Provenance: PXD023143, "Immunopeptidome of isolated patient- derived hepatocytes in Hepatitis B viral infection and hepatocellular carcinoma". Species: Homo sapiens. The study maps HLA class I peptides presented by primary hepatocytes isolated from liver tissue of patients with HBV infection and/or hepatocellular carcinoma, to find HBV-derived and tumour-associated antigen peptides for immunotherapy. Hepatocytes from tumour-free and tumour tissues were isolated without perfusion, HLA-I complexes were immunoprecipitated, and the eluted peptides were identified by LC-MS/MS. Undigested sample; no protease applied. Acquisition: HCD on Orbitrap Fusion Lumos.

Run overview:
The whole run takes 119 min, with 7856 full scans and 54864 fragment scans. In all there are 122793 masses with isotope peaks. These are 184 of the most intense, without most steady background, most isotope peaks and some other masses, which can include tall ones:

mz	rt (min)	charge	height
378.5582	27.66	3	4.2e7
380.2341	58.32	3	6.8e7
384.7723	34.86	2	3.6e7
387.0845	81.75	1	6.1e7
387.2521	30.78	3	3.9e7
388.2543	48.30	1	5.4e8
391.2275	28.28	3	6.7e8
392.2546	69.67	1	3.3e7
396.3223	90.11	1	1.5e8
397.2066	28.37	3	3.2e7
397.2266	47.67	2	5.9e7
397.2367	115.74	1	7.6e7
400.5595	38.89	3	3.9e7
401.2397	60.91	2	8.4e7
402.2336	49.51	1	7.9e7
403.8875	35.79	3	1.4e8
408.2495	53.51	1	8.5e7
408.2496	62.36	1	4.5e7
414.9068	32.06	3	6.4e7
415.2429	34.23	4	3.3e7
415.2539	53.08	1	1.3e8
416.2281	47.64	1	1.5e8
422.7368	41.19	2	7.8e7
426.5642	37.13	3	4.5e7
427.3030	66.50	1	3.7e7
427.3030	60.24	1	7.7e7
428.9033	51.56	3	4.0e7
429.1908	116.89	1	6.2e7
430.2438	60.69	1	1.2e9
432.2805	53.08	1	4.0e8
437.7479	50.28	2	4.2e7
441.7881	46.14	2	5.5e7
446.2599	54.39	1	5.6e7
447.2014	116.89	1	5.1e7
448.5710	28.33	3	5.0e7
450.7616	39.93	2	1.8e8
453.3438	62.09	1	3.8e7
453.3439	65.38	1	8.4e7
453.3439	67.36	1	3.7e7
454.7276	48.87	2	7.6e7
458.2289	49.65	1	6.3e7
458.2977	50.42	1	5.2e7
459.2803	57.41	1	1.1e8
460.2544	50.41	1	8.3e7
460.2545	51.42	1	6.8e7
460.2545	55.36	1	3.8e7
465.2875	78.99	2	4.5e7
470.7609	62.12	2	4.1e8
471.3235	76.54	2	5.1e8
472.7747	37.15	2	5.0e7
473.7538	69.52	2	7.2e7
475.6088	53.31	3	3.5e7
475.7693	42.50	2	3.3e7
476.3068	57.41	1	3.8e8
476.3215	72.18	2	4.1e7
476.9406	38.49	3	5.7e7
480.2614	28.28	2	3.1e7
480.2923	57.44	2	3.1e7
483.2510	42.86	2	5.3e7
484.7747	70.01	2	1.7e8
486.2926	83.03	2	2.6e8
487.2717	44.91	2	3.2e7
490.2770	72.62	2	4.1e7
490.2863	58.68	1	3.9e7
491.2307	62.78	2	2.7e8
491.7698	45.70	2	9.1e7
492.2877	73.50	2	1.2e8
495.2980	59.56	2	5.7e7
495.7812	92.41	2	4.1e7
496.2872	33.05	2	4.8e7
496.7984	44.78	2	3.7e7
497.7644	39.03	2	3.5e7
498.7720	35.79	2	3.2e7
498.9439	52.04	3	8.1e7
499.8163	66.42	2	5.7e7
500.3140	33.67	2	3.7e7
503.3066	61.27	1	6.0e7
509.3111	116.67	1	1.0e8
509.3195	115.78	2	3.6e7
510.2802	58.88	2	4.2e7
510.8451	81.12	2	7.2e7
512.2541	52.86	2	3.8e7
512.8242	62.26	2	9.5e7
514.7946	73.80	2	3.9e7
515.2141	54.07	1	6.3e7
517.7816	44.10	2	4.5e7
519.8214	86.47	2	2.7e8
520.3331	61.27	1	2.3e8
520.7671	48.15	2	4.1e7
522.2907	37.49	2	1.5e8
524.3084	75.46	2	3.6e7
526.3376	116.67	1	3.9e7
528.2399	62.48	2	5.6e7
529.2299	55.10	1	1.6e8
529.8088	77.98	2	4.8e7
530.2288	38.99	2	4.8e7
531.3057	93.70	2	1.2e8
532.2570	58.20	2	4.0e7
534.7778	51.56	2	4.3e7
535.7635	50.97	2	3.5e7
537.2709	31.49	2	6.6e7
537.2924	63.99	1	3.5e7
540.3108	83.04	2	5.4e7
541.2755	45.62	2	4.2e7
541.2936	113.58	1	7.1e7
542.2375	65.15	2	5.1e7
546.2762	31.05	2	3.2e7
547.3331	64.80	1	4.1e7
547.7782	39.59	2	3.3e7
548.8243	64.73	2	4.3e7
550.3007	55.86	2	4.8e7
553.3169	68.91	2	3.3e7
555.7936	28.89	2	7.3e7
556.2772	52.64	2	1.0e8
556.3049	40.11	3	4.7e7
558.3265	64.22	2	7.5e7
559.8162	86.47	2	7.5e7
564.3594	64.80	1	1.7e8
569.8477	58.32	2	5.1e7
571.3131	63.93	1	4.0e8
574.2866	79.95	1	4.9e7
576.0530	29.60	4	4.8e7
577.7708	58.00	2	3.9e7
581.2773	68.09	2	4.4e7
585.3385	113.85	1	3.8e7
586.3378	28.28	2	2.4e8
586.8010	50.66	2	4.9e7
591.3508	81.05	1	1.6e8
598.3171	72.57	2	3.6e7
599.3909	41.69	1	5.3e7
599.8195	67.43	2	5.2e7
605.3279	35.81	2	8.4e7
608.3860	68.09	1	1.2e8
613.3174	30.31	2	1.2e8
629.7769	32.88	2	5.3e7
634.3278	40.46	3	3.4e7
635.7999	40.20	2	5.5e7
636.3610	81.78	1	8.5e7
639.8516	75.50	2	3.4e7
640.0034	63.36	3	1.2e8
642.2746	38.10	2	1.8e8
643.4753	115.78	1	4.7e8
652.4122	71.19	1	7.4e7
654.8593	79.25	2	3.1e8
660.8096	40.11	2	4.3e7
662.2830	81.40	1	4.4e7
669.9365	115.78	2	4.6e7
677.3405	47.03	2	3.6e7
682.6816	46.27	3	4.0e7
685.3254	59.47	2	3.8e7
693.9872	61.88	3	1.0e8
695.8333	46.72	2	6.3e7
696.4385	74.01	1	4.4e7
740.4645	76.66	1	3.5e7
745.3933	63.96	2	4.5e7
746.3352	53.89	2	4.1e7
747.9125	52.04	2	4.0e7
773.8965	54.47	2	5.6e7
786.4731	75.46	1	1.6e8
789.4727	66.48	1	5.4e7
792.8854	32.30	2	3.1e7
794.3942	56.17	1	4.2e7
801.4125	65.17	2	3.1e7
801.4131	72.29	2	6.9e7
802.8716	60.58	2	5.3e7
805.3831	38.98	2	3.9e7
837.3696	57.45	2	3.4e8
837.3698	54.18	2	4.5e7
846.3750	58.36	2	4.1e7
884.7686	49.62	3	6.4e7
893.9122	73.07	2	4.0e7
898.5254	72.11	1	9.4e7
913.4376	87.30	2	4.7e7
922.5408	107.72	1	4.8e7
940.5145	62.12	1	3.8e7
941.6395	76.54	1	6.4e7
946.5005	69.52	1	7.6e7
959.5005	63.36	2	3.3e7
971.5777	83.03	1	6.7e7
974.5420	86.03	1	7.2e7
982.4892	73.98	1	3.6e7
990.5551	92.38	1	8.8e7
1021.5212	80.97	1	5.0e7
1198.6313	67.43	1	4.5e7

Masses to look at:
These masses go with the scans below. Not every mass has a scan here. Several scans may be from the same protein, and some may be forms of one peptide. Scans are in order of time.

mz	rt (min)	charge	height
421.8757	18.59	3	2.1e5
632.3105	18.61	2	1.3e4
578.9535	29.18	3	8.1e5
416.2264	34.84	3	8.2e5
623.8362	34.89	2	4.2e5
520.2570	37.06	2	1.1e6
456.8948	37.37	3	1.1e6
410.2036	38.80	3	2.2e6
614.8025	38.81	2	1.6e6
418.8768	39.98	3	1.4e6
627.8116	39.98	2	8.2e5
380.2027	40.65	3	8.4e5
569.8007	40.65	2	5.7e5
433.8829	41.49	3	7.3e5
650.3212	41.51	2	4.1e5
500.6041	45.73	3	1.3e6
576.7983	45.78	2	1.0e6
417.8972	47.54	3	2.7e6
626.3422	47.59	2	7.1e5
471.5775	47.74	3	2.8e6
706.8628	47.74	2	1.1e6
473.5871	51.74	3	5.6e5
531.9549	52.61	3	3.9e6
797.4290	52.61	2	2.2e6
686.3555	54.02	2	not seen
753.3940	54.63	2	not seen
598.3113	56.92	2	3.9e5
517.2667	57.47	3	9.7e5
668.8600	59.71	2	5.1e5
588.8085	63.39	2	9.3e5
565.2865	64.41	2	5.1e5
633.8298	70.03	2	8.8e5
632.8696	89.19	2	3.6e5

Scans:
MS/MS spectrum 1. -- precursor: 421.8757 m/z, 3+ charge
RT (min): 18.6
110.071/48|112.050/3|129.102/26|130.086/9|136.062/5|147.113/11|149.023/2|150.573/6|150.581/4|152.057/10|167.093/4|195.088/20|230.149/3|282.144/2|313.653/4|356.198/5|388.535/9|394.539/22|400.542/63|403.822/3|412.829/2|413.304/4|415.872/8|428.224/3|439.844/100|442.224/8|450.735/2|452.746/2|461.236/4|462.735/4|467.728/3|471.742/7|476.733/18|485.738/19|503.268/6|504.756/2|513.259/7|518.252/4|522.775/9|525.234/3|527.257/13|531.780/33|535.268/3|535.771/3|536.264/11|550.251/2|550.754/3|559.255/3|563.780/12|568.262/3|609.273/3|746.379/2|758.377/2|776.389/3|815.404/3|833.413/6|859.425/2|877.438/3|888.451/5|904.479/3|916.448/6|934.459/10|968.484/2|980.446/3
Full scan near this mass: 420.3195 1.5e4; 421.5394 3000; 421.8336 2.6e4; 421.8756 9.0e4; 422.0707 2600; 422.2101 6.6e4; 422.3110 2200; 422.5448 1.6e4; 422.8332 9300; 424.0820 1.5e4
Candidate: HGTSSRIGSSM(ox)K, very strong
Annotation: 110.07 imm(H), 129.10 y1-H2O, 130.09 y1-NH3, 147.11 y1, 167.09 a2, 195.09 b2, 230.15 y2-CH4SO, 313.65 b6^2, 400.54 p-CH4SO^3, 415.87 p-H2O^3, 442.22 b9^2, 461.24 y5-CH4SO, 476.73 b10-H2O^2, 485.74 b10^2, 503.27 y10-CH4SO^2, 525.23 y5, 531.78 y11-CH4SO^2, 535.27 y10^2, 535.77 y10^2 M+1, 550.25 b11-H2O^2, 550.75 b11-H2O^2 M+1, 559.26 b11^2, 563.78 y11^2, 609.27 b6-NH3, 904.48 y9-CH4SO, 968.48 y9

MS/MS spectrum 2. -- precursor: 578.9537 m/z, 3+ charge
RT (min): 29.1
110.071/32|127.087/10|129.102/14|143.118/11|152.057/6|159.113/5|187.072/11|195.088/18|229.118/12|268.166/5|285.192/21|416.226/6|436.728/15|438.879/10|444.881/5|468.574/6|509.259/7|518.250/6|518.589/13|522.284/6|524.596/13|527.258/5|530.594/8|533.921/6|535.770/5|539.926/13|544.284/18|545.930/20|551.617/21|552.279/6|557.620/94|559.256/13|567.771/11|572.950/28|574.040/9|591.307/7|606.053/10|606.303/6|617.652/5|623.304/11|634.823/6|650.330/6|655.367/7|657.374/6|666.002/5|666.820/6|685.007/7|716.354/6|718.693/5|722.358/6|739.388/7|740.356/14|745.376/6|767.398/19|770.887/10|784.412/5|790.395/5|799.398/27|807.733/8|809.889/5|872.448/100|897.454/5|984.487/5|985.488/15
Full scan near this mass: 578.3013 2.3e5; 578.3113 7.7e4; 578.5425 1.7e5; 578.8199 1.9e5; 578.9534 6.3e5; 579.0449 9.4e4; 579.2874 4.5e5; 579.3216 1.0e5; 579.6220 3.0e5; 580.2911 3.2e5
Relative to scan 1, the neutral mass is about 471.23 Da heavier. Shared peaks include scan 1's b2 and b11^2. Shifted by that mass, divided by the ion's charge: that scan's y10^2 to 770.89 (y15^2 here), y11^2 to 799.40 (y16^2 here).
Candidate: HGTSSRIGSSM(ox)KSVGEV, strong
Annotation: 110.07 imm(H), 195.09 b2, 229.12 y2-H2O, 557.62 p-CH4SO^3, 559.26 b11^2, 572.95 p-H2O^3, 623.30 b12^2, 666.82 b13^2, 716.35 b14^2, 722.36 b7-NH3, 739.39 b7, 767.40 y16-CH4SO^2, 770.89 y15^2, 790.40 y16-H2O^2, 799.40 y16^2

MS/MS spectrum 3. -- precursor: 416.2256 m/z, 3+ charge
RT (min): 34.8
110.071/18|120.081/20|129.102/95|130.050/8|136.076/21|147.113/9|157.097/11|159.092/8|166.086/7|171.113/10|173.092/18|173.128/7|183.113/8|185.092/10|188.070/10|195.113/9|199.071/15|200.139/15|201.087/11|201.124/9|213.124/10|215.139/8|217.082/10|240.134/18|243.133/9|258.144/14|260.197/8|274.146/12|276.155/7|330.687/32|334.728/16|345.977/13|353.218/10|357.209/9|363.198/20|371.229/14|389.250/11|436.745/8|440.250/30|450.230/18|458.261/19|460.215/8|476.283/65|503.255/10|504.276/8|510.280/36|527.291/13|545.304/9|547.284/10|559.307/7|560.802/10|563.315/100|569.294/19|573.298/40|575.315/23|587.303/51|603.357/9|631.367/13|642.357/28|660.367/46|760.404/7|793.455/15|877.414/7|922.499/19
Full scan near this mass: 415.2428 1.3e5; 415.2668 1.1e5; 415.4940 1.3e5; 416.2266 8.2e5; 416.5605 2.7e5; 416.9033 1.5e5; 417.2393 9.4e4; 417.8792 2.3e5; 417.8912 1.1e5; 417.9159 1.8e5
Candidate: KELSEPSSTRI, very strong
Annotation: 240.13 b2-H2O, 258.14 b2, 330.69 y6^2, 353.22 b3-H2O, 371.23 b3, 389.25 y3, 440.25 b4-H2O, 458.26 b4, 476.28 y4, 545.30 y5-H2O, 559.31 a5, 563.32 y5, 569.29 b5-H2O, 587.30 b5, 642.36 y6-H2O, 660.37 y6

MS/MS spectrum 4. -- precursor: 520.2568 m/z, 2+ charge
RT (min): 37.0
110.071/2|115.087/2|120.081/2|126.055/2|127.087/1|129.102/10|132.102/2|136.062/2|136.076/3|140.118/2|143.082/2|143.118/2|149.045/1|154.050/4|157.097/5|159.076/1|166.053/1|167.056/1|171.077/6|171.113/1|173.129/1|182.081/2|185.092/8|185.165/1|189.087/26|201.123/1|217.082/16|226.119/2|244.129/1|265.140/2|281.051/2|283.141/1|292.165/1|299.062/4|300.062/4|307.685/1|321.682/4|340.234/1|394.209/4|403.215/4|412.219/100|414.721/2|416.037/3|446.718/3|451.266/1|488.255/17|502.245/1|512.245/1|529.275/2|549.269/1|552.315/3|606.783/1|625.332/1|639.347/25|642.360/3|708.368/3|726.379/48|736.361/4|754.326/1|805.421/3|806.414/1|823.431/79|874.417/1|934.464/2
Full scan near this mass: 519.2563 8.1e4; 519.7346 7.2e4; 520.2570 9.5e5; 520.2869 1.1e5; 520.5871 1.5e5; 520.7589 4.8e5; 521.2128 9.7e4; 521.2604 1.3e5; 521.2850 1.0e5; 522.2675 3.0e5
Candidate: SEPSSTRIY, very strong
Annotation: 136.08 imm(Y), 157.10 internal PS-CO, 182.08 y1, 185.09 internal PS, 189.09 a2, 217.08 b2, 403.22 y7-H2O^2, 412.22 y7^2, 451.27 y3, 529.28 internal PSSTR, 552.32 y4, 639.35 y5, 642.36 internal PSSTRI, 708.37 y6-H2O, 726.38 y6, 805.42 y7-H2O, 823.43 y7, 934.46 y8-H2O

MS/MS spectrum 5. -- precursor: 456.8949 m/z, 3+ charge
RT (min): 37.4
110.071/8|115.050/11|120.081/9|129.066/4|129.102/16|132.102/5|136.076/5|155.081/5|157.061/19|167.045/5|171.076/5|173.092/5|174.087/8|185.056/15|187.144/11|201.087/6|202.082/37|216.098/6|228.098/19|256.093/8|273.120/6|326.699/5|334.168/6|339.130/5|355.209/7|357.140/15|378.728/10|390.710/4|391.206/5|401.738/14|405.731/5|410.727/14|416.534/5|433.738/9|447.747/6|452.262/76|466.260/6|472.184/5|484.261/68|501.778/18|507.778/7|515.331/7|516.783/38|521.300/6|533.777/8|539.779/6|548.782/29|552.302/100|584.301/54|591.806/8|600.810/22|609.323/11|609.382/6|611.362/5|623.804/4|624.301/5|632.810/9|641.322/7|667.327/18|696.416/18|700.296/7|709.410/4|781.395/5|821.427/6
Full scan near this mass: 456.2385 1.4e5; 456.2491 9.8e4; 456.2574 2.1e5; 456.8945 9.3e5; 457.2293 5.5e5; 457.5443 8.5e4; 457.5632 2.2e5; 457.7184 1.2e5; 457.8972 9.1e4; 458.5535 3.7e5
Candidate: SNAEFQM(ox)LRRT, very strong
Annotation: 120.08 imm(F), 174.09 a2, 185.06 b2-NH3, 202.08 b2, 256.09 b3-NH3, 273.12 b3, 378.73 y6-CH4SO^2, 410.73 y6^2, 452.26 y7-CH4SO^2, 484.26 y7^2, 516.78 y8-CH4SO^2, 539.78 y8-H2O^2, 548.78 y8^2, 552.30 y9-CH4SO^2, 584.30 y9^2, 609.32 y10-CH4SO^2, 632.81 y10-NH3^2, 641.32 y10^2

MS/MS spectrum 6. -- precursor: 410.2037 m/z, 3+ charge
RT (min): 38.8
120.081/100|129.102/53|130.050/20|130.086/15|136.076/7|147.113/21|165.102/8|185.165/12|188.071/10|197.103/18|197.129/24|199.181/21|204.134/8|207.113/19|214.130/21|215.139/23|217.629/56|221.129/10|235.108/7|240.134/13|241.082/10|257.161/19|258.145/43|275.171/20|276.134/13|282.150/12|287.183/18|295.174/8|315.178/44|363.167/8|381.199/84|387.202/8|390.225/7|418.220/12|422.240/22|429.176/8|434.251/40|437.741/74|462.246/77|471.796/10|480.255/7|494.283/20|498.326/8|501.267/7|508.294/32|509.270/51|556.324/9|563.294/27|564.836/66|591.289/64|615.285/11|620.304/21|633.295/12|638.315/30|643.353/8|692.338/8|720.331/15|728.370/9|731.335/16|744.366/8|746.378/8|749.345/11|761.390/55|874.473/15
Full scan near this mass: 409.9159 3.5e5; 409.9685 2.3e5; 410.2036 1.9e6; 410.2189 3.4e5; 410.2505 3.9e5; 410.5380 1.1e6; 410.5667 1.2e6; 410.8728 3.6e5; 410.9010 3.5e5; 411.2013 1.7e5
Candidate: GRTFEESFQK, very strong
Annotation: 120.08 imm(F), 129.10 y1-H2O, 130.09 y1-NH3, 147.11 y1, 197.10 b2-NH3, 214.13 b2, 257.16 y2-H2O, 258.15 y2-NH3, 275.17 y2, 287.18 a3, 315.18 b3, 363.17 internal SFQ, 422.24 y3, 434.25 a4, 462.25 b4, 509.27 y4, 563.29 a5, 591.29 b5, 620.30 y5-H2O, 638.32 y5, 692.34 a6, 720.33 b6, 749.35 y6-H2O

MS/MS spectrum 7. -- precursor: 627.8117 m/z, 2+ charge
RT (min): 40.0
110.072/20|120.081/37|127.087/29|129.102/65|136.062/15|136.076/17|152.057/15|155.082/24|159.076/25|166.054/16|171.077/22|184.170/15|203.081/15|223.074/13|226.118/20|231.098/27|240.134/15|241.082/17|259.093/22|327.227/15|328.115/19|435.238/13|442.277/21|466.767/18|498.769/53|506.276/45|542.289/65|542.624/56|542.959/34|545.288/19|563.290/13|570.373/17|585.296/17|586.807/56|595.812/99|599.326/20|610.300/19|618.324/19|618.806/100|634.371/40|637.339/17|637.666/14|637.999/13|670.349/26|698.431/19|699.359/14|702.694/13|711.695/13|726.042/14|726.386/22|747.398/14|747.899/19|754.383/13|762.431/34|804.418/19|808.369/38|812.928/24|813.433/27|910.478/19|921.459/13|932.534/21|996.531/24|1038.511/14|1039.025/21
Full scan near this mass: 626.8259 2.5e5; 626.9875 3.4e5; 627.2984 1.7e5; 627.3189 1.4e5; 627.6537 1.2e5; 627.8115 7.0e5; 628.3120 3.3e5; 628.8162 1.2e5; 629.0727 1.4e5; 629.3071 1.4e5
Candidate: EESFQKALRM(ox), very strong
Annotation: 120.08 imm(F), 166.05 y1, 231.10 a2, 241.08 b2-H2O, 259.09 b2, 328.12 b3-H2O, 435.24 y3, 442.28 y4-CH4SO, 466.77 y8-CH4SO^2, 498.77 y8^2, 506.28 y4, 545.29 b9^2, 563.29 y9^2, 570.37 y5-CH4SO, 595.81 p-CH4SO^2, 618.81 p-H2O^2, 634.37 y5, 698.43 y6-CH4SO, 762.43 y6, 932.53 y8-CH4SO, 996.53 y8

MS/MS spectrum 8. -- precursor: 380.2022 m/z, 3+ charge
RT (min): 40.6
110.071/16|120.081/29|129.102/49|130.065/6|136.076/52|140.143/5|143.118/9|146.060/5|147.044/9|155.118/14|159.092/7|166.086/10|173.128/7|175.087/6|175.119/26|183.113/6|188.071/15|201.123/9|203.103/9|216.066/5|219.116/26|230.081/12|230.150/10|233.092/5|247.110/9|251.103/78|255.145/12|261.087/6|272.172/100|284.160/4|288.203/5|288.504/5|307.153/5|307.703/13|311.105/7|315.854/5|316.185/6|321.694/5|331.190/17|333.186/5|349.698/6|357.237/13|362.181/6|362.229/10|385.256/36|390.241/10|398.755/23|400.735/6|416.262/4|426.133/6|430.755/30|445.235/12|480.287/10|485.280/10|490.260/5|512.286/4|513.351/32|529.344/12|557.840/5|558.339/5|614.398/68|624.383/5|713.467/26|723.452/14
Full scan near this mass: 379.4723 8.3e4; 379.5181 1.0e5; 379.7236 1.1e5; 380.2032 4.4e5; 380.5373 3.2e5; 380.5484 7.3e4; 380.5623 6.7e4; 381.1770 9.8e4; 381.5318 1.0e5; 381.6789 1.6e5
Candidate: DYM(ox)VTKIPR, very strong
Annotation: 136.08 imm(Y), 173.13 internal VT-CO, 175.12 y1, 183.11 internal VT-H2O, 201.12 internal VT, 219.12 internal M(ox)V-CO, 230.15 internal TK, 247.11 internal M(ox)V, 251.10 a2, 255.15 y2-NH3, 261.09 b2-H2O, 272.17 y2, 307.70 y5^2, 311.11 internal YM(ox), 357.24 y6^2, 385.26 y3, 398.76 y7-CH4SO^2, 426.13 b3, 430.76 y7^2, 480.29 y8-CH4SO^2, 512.29 y8^2, 513.35 y4, 614.40 y5, 713.47 y6

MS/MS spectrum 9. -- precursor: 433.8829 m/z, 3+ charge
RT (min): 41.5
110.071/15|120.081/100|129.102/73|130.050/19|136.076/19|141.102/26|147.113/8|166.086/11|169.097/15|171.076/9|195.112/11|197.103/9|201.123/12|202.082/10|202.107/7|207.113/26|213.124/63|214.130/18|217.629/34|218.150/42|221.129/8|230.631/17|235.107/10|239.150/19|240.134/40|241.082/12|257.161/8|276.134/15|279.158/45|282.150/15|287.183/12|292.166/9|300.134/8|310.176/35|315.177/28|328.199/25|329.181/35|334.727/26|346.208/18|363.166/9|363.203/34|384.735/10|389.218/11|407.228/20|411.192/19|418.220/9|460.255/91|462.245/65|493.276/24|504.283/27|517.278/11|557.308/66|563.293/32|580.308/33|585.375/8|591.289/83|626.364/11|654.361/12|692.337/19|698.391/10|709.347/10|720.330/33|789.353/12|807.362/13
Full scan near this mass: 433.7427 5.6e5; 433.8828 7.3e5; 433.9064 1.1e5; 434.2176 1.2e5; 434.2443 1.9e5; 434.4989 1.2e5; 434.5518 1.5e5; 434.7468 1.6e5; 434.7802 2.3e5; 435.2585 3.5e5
Against scan 6, this peptide measures about 71.04 Da heavier. The peaks in common include that scan's b2, b3, b4, b5 and b6. Shifted by that mass: that scan's y1 to 218.15 (y2 here), y2 to 346.21 (y3 here), y3 to 493.28 (y4 here), y4 to 580.31 (y5 here), y5 to 709.35 (y6 here).
Candidate: GRTFEESFQKA, very strong
Annotation: 120.08 imm(F), 197.10 b2-NH3, 201.12 y2-NH3, 214.13 b2, 218.15 y2, 287.18 a3, 315.18 b3, 328.20 y3-H2O, 329.18 y3-NH3, 346.21 y3, 363.17 internal SFQ, 462.25 b4, 493.28 y4, 563.29 a5, 580.31 y5, 591.29 b5, 692.34 a6, 709.35 y6, 720.33 b6, 789.35 b7-H2O, 807.36 b7

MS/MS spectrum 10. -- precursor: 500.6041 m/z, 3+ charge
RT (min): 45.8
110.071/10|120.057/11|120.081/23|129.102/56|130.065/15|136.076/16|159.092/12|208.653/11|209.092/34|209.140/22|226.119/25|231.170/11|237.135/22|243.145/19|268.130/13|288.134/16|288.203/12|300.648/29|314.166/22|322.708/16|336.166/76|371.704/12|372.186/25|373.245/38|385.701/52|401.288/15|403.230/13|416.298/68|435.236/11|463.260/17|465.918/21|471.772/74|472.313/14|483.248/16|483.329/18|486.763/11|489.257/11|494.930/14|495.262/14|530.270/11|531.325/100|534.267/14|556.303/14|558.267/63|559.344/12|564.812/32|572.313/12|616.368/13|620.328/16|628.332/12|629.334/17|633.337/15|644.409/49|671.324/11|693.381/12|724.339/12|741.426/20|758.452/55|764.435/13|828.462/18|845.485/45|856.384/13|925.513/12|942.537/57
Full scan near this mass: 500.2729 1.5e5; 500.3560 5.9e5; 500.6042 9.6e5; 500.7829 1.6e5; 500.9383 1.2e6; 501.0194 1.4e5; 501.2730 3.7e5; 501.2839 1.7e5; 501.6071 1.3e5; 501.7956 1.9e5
Candidate: NKEWPSNLDLRK, very strong
Annotation: 129.10 y1-H2O, 159.09 imm(W), 208.65 y3^2, 226.12 b2-NH3, 243.15 b2, 322.71 y5^2, 372.19 b3, 416.30 y3, 463.26 y8-NH3^2, 471.77 y8^2, 494.93 p-NH3^3, 495.26 p-NH3^3 M+1, 530.27 a4, 531.33 y4, 556.30 y9-NH3^2, 558.27 b4, 564.81 y9^2, 620.33 y10-H2O^2, 629.33 y10^2, 644.41 y5, 693.38 y11^2, 724.34 b6-H2O, 741.43 y6-NH3, 758.45 y6, 828.46 y7-NH3, 845.49 y7, 925.51 y8-NH3, 942.54 y8

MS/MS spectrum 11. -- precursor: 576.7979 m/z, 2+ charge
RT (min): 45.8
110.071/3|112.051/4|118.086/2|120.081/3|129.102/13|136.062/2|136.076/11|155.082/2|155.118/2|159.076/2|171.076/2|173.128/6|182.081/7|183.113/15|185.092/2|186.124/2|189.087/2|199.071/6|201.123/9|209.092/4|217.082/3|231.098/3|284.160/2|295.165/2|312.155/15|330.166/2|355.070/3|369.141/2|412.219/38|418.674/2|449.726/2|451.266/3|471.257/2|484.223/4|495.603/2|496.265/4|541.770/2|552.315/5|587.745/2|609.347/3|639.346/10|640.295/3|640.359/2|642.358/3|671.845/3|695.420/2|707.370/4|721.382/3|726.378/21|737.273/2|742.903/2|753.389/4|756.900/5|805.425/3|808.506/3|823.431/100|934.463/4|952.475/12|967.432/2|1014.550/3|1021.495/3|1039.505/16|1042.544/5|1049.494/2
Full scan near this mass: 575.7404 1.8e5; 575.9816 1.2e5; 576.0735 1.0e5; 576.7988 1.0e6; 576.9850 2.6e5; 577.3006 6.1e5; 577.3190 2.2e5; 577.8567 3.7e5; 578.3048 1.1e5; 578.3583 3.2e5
Against scan 4, the neutral mass is about 113.08 Da heavier. The peaks in common include that scan's y1, y3, y4, y5, y6, y7 and y7^2. Shifted by that mass: that scan's b2 to 330.17 (b3 here).
Candidate: LSEPSSTRIY, very strong
Annotation: 136.08 imm(Y), 171.08 internal ST-H2O, 173.13 a2, 182.08 y1, 183.11 b2-H2O, 185.09 internal PS, 189.09 internal ST, 199.07 internal SE-H2O, 201.12 b2, 217.08 internal SE, 295.17 y2, 312.16 b3-H2O, 330.17 b3, 412.22 y7^2, 451.27 y3, 552.32 y4, 639.35 y5, 642.36 internal PSSTRI, 726.38 y6, 805.43 y7-H2O, 823.43 y7, 934.46 y8-H2O, 952.48 y8, 1021.50 y9-H2O, 1039.51 y9

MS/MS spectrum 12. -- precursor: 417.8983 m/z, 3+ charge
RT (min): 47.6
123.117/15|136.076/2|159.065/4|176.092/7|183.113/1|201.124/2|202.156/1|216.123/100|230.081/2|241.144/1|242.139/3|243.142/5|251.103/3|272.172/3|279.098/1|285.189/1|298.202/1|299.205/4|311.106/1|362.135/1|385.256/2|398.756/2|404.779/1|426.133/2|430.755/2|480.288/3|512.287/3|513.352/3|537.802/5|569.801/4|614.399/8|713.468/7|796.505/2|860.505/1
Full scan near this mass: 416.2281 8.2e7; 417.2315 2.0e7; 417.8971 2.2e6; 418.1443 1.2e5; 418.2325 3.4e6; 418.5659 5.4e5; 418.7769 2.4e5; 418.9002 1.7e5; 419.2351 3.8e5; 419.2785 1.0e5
Against scan 8, this peptide measures about 113.09 Da heavier. Recurring here: that scan's y2, y3, y4, y5, y6, y7^2 and y8^2.
Candidate: LDYM(ox)VTKIPR, very strong
Annotation: 136.08 imm(Y), 201.12 a2, 272.17 y2, 385.26 y3, 398.76 y7-CH4SO^2, 430.76 y7^2, 480.29 y8-CH4SO^2, 512.29 y8^2, 513.35 y4, 537.80 y9-CH4SO^2, 569.80 y9^2, 614.40 y5, 713.47 y6, 796.51 y7-CH4SO, 860.51 y7

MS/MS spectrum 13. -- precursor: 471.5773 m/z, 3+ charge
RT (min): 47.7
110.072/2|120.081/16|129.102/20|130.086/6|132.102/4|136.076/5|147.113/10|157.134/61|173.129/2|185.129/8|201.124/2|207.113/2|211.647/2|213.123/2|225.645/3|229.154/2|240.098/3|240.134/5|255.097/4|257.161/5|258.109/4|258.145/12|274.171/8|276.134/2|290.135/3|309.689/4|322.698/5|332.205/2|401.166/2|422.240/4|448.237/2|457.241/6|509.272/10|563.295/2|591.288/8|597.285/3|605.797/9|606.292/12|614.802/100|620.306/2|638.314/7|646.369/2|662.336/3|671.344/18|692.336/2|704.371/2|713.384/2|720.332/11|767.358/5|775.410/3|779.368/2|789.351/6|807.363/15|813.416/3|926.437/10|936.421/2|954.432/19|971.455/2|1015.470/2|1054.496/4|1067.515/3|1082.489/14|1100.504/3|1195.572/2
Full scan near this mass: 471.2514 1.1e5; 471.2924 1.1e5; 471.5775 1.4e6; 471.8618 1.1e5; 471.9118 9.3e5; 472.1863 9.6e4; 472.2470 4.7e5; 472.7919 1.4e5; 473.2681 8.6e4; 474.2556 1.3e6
Relative to scan 6, the neutral mass is about 184.12 Da heavier. Recurring here: that scan's y1, y3, y4 and y5. Moved by the same mass: scan 6's b4 to 646.37 (b6 here), b5 to 775.41 (b7 here).
Candidate: AIGRTFEESFQK, very strong
Annotation: 120.08 imm(F), 129.10 y1-H2O, 130.09 y1-NH3, 147.11 y1, 157.13 a2, 185.13 b2, 257.16 y2-H2O, 258.15 y2-NH3, 276.13 internal FQ, 422.24 y3, 509.27 y4, 605.80 y10-H2O^2, 606.29 y10-NH3^2, 614.80 y10^2, 620.31 y5-H2O, 638.31 y5, 646.37 b6, 662.34 y11-H2O^2, 671.34 y11^2, 767.36 y6, 775.41 b7, 1015.47 y8

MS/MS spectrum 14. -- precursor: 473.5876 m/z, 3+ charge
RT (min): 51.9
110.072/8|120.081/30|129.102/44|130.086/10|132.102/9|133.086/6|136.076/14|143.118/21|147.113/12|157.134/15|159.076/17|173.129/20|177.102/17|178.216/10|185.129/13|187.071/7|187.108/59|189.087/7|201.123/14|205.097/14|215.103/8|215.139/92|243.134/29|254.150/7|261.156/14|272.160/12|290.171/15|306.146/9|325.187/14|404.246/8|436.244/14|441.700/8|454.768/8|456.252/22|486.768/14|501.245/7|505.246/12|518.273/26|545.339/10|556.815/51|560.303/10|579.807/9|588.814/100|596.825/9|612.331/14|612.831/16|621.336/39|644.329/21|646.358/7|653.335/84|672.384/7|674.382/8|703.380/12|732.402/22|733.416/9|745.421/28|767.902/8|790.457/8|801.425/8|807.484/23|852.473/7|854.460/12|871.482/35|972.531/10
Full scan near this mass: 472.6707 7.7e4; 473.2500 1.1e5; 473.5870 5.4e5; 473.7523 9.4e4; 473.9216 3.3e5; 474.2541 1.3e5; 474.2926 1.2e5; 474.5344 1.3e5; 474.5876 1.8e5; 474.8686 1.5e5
Candidate: IEGFTPRLPM(ox)NK, very strong
Annotation: 120.08 imm(F), 129.10 y1-H2O, 130.09 y1-NH3, 147.11 y1, 159.08 internal EG-CO, 177.10 internal GF-CO, 187.07 internal EG, 205.10 internal GF, 215.14 a2, 243.13 b2, 261.16 y2, 272.16 a3, 306.15 internal GFT, 404.25 y7-CH4SO^2, 436.24 y7^2, 454.77 y8-CH4SO^2, 486.77 y8^2, 505.25 y4, 556.82 y10-CH4SO^2, 560.30 y9^2, 579.81 b10^2, 588.81 y10^2, 621.34 y11-CH4SO^2, 644.33 y11-H2O^2, 653.34 y11^2, 801.43 b7, 807.48 y7-CH4SO, 854.46 y7-NH3, 871.48 y7, 972.53 y8

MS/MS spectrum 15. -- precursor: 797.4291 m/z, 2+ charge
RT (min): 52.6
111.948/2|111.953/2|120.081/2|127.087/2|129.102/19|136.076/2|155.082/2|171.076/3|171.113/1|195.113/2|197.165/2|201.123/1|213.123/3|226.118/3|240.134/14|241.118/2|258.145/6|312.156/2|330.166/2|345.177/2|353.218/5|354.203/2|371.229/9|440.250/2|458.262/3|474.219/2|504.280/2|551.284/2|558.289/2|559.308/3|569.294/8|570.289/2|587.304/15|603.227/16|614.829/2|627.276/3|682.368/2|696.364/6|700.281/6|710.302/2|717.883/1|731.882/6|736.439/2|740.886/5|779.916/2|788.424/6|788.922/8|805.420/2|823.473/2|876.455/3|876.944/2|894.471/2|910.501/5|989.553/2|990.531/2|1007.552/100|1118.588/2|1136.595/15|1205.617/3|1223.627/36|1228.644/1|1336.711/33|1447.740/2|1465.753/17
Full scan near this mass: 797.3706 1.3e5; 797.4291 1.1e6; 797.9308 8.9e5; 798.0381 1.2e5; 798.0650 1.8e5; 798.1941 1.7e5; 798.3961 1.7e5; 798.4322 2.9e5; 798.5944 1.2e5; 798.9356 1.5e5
Compared with scan 3, this peptide measures about 347.19 Da heavier. Shared peaks include that scan's b2, b3, b4 and b5. Moved by the same mass, divided by the ion's charge: that scan's y3 to 736.44 (y6 here), y4 to 823.47 (y7 here), y5 to 910.50 (y8 here), y6 to 1007.55 (y9 here), y6^2 to 504.28 (y9^2 here).
Candidate: KELSEPSSTRIYAI, very strong
Annotation: 136.08 imm(Y), 201.12 internal LS, 240.13 b2-H2O, 241.12 b2-NH3, 258.15 b2, 312.16 internal ELS-H2O, 330.17 internal ELS, 353.22 b3-H2O, 354.20 b3-NH3, 371.23 b3, 440.25 b4-H2O, 458.26 b4, 504.28 y9^2, 558.29 b10^2, 559.31 a5, 569.29 b5-H2O, 587.30 b5, 614.83 b11^2, 696.36 b12^2, 731.88 b13^2, 736.44 y6, 788.42 p-H2O^2, 788.92 p-NH3^2, 823.47 y7, 910.50 y8, 990.53 y9-NH3, 1007.55 y9, 1118.59 y10-H2O, 1136.60 y10, 1205.62 y11-H2O, 1223.63 y11, 1228.64 b11, 1336.71 y12, 1447.74 y13-H2O, 1465.75 y13

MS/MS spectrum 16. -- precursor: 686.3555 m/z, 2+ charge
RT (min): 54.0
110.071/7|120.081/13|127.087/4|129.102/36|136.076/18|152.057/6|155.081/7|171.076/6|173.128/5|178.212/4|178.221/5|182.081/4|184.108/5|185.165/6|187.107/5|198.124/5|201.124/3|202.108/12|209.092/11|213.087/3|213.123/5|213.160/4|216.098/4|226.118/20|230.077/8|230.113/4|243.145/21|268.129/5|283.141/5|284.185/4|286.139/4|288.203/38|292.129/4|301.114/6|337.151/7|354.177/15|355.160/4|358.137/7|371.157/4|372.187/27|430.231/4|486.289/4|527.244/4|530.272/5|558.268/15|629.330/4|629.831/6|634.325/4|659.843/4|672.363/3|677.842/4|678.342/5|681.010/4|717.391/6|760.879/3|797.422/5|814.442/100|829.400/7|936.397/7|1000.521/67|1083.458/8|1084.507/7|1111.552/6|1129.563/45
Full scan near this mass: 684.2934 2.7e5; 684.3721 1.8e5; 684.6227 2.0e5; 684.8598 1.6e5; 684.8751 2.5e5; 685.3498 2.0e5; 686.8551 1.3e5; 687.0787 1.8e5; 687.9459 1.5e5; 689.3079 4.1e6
Against scan 10, this peptide measures about 128.09 Da lighter. Recurring here: scan 10's b2, b3 and b4. Moved by the same mass, divided by the ion's charge: that scan's y3 to 288.20 (y2 here), y7 to 717.39 (y6 here), y8 to 814.44 (y7 here), y11^2 to 629.33 (y10^2 here).
Candidate: NKEWPSNLDLR, very strong
Annotation: 226.12 b2-NH3, 243.15 b2, 288.20 y2, 354.18 b3-H2O, 355.16 b3-NH3, 372.19 b3, 527.24 internal PSNLD, 530.27 a4, 558.27 b4, 629.33 y10^2, 629.83 y10^2 M+1, 677.84 p-NH3^2, 678.34 p-NH3^2 M+1, 717.39 y6, 797.42 y7-NH3, 814.44 y7, 1000.52 y8, 1084.51 b9, 1111.55 y9-H2O, 1129.56 y9

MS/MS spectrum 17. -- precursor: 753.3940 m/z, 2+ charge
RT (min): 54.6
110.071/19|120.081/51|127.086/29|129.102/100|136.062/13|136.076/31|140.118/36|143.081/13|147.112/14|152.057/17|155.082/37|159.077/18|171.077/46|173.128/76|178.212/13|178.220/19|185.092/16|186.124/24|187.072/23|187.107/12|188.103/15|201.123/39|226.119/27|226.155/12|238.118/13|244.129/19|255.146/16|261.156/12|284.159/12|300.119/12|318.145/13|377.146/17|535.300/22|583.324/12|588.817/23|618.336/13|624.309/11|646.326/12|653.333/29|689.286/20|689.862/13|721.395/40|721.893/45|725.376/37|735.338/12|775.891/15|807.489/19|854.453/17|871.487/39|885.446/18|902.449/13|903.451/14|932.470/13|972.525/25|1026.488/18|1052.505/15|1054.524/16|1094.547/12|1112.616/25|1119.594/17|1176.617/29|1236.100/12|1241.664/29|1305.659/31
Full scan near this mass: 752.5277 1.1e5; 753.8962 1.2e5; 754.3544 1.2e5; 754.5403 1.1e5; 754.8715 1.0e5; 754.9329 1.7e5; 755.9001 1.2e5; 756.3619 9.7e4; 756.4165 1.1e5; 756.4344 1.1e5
Against scan 14, this peptide measures about 87.03 Da heavier. The peaks in common include that scan's y1, y2, y7, y8, y10^2 and y11^2.
Candidate: SIEGFTPRLPM(ox)NK, very strong
Annotation: 120.08 imm(F), 129.10 y1-H2O, 147.11 y1, 173.13 a2, 201.12 b2, 244.13 y2-NH3, 261.16 y2, 588.82 y10^2, 618.34 y5, 653.33 y11^2, 721.40 p-CH4SO^2, 721.89 p-CH4SO^2 M+1, 725.38 internal PRLPM(ox)N, 854.45 y7-NH3, 871.49 y7, 972.53 y8, 1112.62 y10-CH4SO, 1119.59 y9, 1176.62 y10, 1241.66 y11-CH4SO, 1305.66 y11

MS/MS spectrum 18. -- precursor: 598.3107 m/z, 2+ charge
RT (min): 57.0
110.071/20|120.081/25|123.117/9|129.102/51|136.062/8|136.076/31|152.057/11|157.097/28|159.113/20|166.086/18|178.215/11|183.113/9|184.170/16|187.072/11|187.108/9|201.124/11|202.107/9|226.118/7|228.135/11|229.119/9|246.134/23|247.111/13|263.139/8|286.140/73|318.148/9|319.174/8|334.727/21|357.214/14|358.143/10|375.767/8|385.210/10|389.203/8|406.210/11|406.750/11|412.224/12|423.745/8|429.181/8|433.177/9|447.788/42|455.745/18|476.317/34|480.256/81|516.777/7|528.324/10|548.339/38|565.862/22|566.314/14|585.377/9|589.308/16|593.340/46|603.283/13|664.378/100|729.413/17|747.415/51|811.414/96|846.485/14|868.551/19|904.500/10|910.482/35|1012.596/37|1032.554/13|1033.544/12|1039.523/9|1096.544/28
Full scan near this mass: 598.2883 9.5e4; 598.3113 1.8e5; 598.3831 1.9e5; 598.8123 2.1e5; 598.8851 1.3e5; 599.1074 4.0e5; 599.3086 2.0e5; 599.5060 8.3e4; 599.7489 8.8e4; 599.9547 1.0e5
Candidate: VGEVM(ox)AIGRTF, very strong
Annotation: 120.08 imm(F), 129.10 a2, 157.10 b2, 166.09 y1, 187.07 internal GE, 201.12 internal EV-CO, 229.12 internal EV, 247.11 internal VM(ox), 286.14 b3, 318.15 internal VM(ox)A, 357.21 a4, 385.21 b4, 406.21 y7^2, 423.75 y8-CH4SO^2, 433.18 internal GEVM(ox), 455.75 y8^2, 480.26 y4, 566.31 p-CH4SO^2, 589.31 p-H2O^2, 593.34 y5, 603.28 b6, 664.38 y6, 747.42 y7-CH4SO, 811.41 y7, 846.49 y8-CH4SO, 910.48 y8, 1032.55 y10-CH4SO, 1039.52 y9, 1096.54 y10

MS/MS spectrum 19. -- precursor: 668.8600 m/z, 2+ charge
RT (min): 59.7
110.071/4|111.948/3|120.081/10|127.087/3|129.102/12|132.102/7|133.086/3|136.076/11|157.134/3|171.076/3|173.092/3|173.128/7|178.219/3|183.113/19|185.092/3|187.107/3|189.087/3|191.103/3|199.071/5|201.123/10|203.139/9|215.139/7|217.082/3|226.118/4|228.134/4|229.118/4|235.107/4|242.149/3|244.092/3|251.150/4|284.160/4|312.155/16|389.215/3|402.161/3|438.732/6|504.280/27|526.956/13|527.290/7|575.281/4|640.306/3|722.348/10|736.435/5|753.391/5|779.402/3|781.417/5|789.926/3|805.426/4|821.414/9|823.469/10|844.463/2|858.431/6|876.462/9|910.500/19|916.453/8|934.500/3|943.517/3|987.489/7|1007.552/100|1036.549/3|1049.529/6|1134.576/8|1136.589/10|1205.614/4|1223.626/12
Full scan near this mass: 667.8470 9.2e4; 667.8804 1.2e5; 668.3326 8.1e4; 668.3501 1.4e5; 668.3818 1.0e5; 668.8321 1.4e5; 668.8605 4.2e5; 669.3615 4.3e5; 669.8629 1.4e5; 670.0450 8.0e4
Relative to scan 11, this peptide measures about 184.12 Da heavier. The peaks in common include that scan's b2. Moved by the same mass, divided by the ion's charge: scan 11's y4 to 736.44 (y6 here), y5 to 823.47 (y7 here), y6 to 910.50 (y8 here), y7 to 1007.55 (y9 here), y7^2 to 504.28 (y9^2 here).
Candidate: LSEPSSTRIYAI, very strong
Annotation: 132.10 y1, 136.08 imm(Y), 171.08 internal ST-H2O, 173.13 a2, 183.11 b2-H2O, 185.09 internal PS, 189.09 internal ST, 199.07 internal SE-H2O, 201.12 b2, 203.14 y2, 217.08 internal SE, 235.11 internal YA, 312.16 b3-H2O, 504.28 y9^2, 736.44 y6, 823.47 y7, 858.43 b8, 910.50 y8, 1007.55 y9, 1134.58 b10, 1136.59 y10, 1205.61 b11, 1223.63 y11

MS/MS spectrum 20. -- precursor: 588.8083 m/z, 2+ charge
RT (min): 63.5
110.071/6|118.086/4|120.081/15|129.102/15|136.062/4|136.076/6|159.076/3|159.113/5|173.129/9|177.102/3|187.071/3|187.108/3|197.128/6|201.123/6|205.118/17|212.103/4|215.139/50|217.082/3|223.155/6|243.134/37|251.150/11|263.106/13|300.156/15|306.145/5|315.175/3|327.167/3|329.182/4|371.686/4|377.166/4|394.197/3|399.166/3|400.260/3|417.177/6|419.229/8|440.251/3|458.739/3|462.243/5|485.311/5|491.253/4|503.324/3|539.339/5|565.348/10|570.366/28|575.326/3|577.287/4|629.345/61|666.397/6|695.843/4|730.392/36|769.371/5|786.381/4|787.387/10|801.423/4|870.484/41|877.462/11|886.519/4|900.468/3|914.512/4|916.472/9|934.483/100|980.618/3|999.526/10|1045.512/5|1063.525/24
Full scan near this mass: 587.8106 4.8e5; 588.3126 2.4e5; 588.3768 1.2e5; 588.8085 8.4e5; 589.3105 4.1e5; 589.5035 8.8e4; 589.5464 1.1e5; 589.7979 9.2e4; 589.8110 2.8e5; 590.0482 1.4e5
Against scan 14, the neutral mass is about 242.14 Da lighter. The peaks in common include scan 14's b2 and b7. Moved by the same mass, divided by the ion's charge: scan 14's y4 to 263.11 (y2 here), y7 to 629.35 (y5 here), y7^2 to 315.18 (y5^2 here), y8 to 730.39 (y6 here).
Candidate: IEGFTPRLPM(ox), very strong
Annotation: 120.08 imm(F), 159.08 internal EG-CO, 187.07 internal EG, 215.14 a2, 243.13 b2, 263.11 y2, 300.16 b3, 306.15 internal GFT, 315.18 y5^2, 458.74 y8-H2O^2, 565.35 y5-CH4SO, 629.35 y5, 666.40 y6-CH4SO, 730.39 y6, 801.42 b7, 870.48 y8-CH4SO, 877.46 y7, 886.52 a8, 914.51 b8, 916.47 y8-H2O, 934.48 y8, 999.53 y9-CH4SO, 1045.51 y9-H2O, 1063.53 y9

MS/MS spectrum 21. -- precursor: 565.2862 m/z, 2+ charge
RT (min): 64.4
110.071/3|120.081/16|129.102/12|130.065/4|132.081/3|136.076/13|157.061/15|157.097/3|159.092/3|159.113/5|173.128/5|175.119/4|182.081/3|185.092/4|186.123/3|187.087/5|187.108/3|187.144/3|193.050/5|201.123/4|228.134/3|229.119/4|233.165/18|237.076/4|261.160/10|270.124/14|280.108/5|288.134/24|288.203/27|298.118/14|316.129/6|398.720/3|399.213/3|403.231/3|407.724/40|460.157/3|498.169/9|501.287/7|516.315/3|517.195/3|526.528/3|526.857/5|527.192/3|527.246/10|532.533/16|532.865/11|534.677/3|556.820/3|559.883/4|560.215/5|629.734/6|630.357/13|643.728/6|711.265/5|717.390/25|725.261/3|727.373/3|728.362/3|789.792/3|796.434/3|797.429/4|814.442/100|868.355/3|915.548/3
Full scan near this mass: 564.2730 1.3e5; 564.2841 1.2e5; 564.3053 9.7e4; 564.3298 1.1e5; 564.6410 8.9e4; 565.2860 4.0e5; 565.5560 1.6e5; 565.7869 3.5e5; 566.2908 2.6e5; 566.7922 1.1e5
Relative to scan 16, this peptide measures about 242.14 Da lighter. The peaks in common include that scan's y2, y6 and y7. Shifted by that mass: scan 16's b4 to 316.13 (b2 here).
Candidate: EWPSNLDLR, very strong
Annotation: 157.10 internal PS-CO, 159.09 imm(W), 175.12 y1, 185.09 internal PS, 201.12 internal LD-CO, 228.13 internal NL, 229.12 internal LD, 288.13 a2, 288.20 y2, 298.12 b2-H2O, 316.13 b2, 398.72 y7-H2O^2, 399.21 y7-NH3^2, 403.23 y3, 407.72 y7^2, 516.32 y4, 527.25 internal PSNLD, 630.36 y5, 717.39 y6, 796.43 y7-H2O, 814.44 y7

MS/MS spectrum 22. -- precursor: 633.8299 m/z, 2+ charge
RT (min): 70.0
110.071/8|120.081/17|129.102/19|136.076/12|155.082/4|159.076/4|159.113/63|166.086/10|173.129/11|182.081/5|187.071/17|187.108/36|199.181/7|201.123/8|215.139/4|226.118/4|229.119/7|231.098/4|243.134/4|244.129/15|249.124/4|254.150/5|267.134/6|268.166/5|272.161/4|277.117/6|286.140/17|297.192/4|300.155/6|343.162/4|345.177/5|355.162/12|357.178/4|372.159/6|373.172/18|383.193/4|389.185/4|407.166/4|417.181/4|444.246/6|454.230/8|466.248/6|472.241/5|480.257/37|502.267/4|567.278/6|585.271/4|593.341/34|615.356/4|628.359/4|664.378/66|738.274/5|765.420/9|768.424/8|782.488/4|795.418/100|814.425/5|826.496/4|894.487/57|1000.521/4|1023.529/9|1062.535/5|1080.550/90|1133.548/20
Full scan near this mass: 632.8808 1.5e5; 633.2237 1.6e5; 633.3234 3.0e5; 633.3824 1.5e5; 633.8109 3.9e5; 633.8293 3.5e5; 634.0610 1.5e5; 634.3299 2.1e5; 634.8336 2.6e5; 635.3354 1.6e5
Relative to scan 18, the neutral mass is about 71.04 Da heavier. Recurring here: scan 18's y1, y4, y5 and y6.
Candidate: SVGEVMAIGRTF, very strong
Annotation: 120.08 imm(F), 159.08 internal GE-CO, 159.11 a2, 166.09 y1, 187.07 internal GE, 187.11 b2, 201.12 internal EV-CO, 226.12 b3-H2O, 229.12 internal EV, 244.13 b3, 249.12 y2-H2O, 267.13 y2, 286.14 internal VGE, 345.18 a4, 355.16 b4-H2O, 373.17 b4, 417.18 internal GEVM, 444.25 a5, 454.23 b5-H2O, 472.24 b5, 480.26 y4, 585.27 b6-H2O, 593.34 y5, 664.38 y6, 795.42 y7, 894.49 y8, 1000.52 b10, 1023.53 y9, 1062.54 y10-H2O, 1080.55 y10

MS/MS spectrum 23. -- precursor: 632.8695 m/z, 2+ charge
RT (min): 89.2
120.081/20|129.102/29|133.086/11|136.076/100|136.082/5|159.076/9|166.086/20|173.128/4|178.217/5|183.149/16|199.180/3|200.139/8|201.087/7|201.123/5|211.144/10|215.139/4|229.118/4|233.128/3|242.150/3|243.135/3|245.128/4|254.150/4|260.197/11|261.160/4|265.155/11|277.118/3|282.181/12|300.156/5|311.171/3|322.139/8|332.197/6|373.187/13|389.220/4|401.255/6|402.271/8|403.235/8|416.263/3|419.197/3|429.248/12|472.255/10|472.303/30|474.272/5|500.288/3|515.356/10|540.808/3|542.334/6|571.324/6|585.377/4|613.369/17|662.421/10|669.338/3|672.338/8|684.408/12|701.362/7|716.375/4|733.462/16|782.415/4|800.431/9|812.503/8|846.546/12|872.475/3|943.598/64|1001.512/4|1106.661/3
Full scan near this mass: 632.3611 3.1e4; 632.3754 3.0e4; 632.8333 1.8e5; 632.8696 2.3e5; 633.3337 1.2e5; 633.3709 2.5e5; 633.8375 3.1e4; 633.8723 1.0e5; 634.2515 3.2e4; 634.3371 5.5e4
Candidate: TGYPLAFIAAKI, very strong
Annotation: 120.08 imm(F), 136.08 imm(Y), 159.08 b2, 183.15 internal PL-CO, 200.14 internal AK, 211.14 internal PL, 260.20 y2, 261.16 internal FI, 282.18 internal PLA, 322.14 b3, 332.20 internal LAF, 402.27 y4, 403.24 internal AFIA, 419.20 b4, 429.25 internal PLAF, 472.30 y9^2, 515.36 y5, 542.33 internal PLAFI, 613.37 internal PLAFIA, 662.42 y6, 733.46 y7, 846.55 y8, 943.60 y9, 1106.66 y10

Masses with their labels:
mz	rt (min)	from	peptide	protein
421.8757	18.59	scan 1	HGTSSRIGSSM(ox)K	CPS1
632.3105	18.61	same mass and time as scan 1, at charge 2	HGTSSRIGSSM(ox)K	CPS1
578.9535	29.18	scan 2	HGTSSRIGSSM(ox)KSVGEV	CPS1
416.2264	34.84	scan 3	KELSEPSSTRI	CPS1
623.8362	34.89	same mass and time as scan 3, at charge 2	KELSEPSSTRI	CPS1
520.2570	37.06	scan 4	SEPSSTRIY	CPS1
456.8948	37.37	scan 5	SNAEFQM(ox)LRRT	CPS1
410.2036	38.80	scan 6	GRTFEESFQK	CPS1
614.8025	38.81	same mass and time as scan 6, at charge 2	GRTFEESFQK	CPS1
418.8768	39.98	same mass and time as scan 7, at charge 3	EESFQKALRM(ox)	CPS1
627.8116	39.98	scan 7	EESFQKALRM(ox)	CPS1
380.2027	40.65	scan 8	DYM(ox)VTKIPR	CPS1
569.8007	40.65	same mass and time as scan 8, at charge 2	DYM(ox)VTKIPR	CPS1
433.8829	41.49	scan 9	GRTFEESFQKA	CPS1
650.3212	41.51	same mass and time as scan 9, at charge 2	GRTFEESFQKA	CPS1
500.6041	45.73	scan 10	NKEWPSNLDLRK	CPS1
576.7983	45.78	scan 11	LSEPSSTRIY	CPS1
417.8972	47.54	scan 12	LDYM(ox)VTKIPR	CPS1
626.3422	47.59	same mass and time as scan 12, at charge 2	LDYM(ox)VTKIPR	CPS1
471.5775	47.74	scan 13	AIGRTFEESFQK	CPS1
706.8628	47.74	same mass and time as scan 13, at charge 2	AIGRTFEESFQK	CPS1
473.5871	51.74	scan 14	IEGFTPRLPM(ox)NK	CPS1
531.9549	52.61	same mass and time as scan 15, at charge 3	KELSEPSSTRIYAI	CPS1
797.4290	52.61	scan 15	KELSEPSSTRIYAI	CPS1
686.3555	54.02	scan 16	NKEWPSNLDLR	CPS1
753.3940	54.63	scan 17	SIEGFTPRLPM(ox)NK	CPS1
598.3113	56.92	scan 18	VGEVM(ox)AIGRTF	CPS1
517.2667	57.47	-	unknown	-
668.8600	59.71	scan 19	LSEPSSTRIYAI	CPS1
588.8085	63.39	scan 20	IEGFTPRLPM(ox)	CPS1
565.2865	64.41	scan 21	EWPSNLDLR	CPS1
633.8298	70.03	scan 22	SVGEVMAIGRTF	CPS1
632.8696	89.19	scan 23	TGYPLAFIAAKI	CPS1

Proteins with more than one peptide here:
- Scans 1, 2, 3, 4, 5, 6, 7, 8, 9, 10, 11, 12, 13, 14, 15, 16, 17, 18, 19, 20, 21, 22 and 23: 23 peptides of Carbamoyl-phosphate synthase [ammonia], mitochondrial (CPS1, P31327). These scans cover residues 673-683, 730-741, 766-775, 782-815 and 819-854 of its 1500 residues.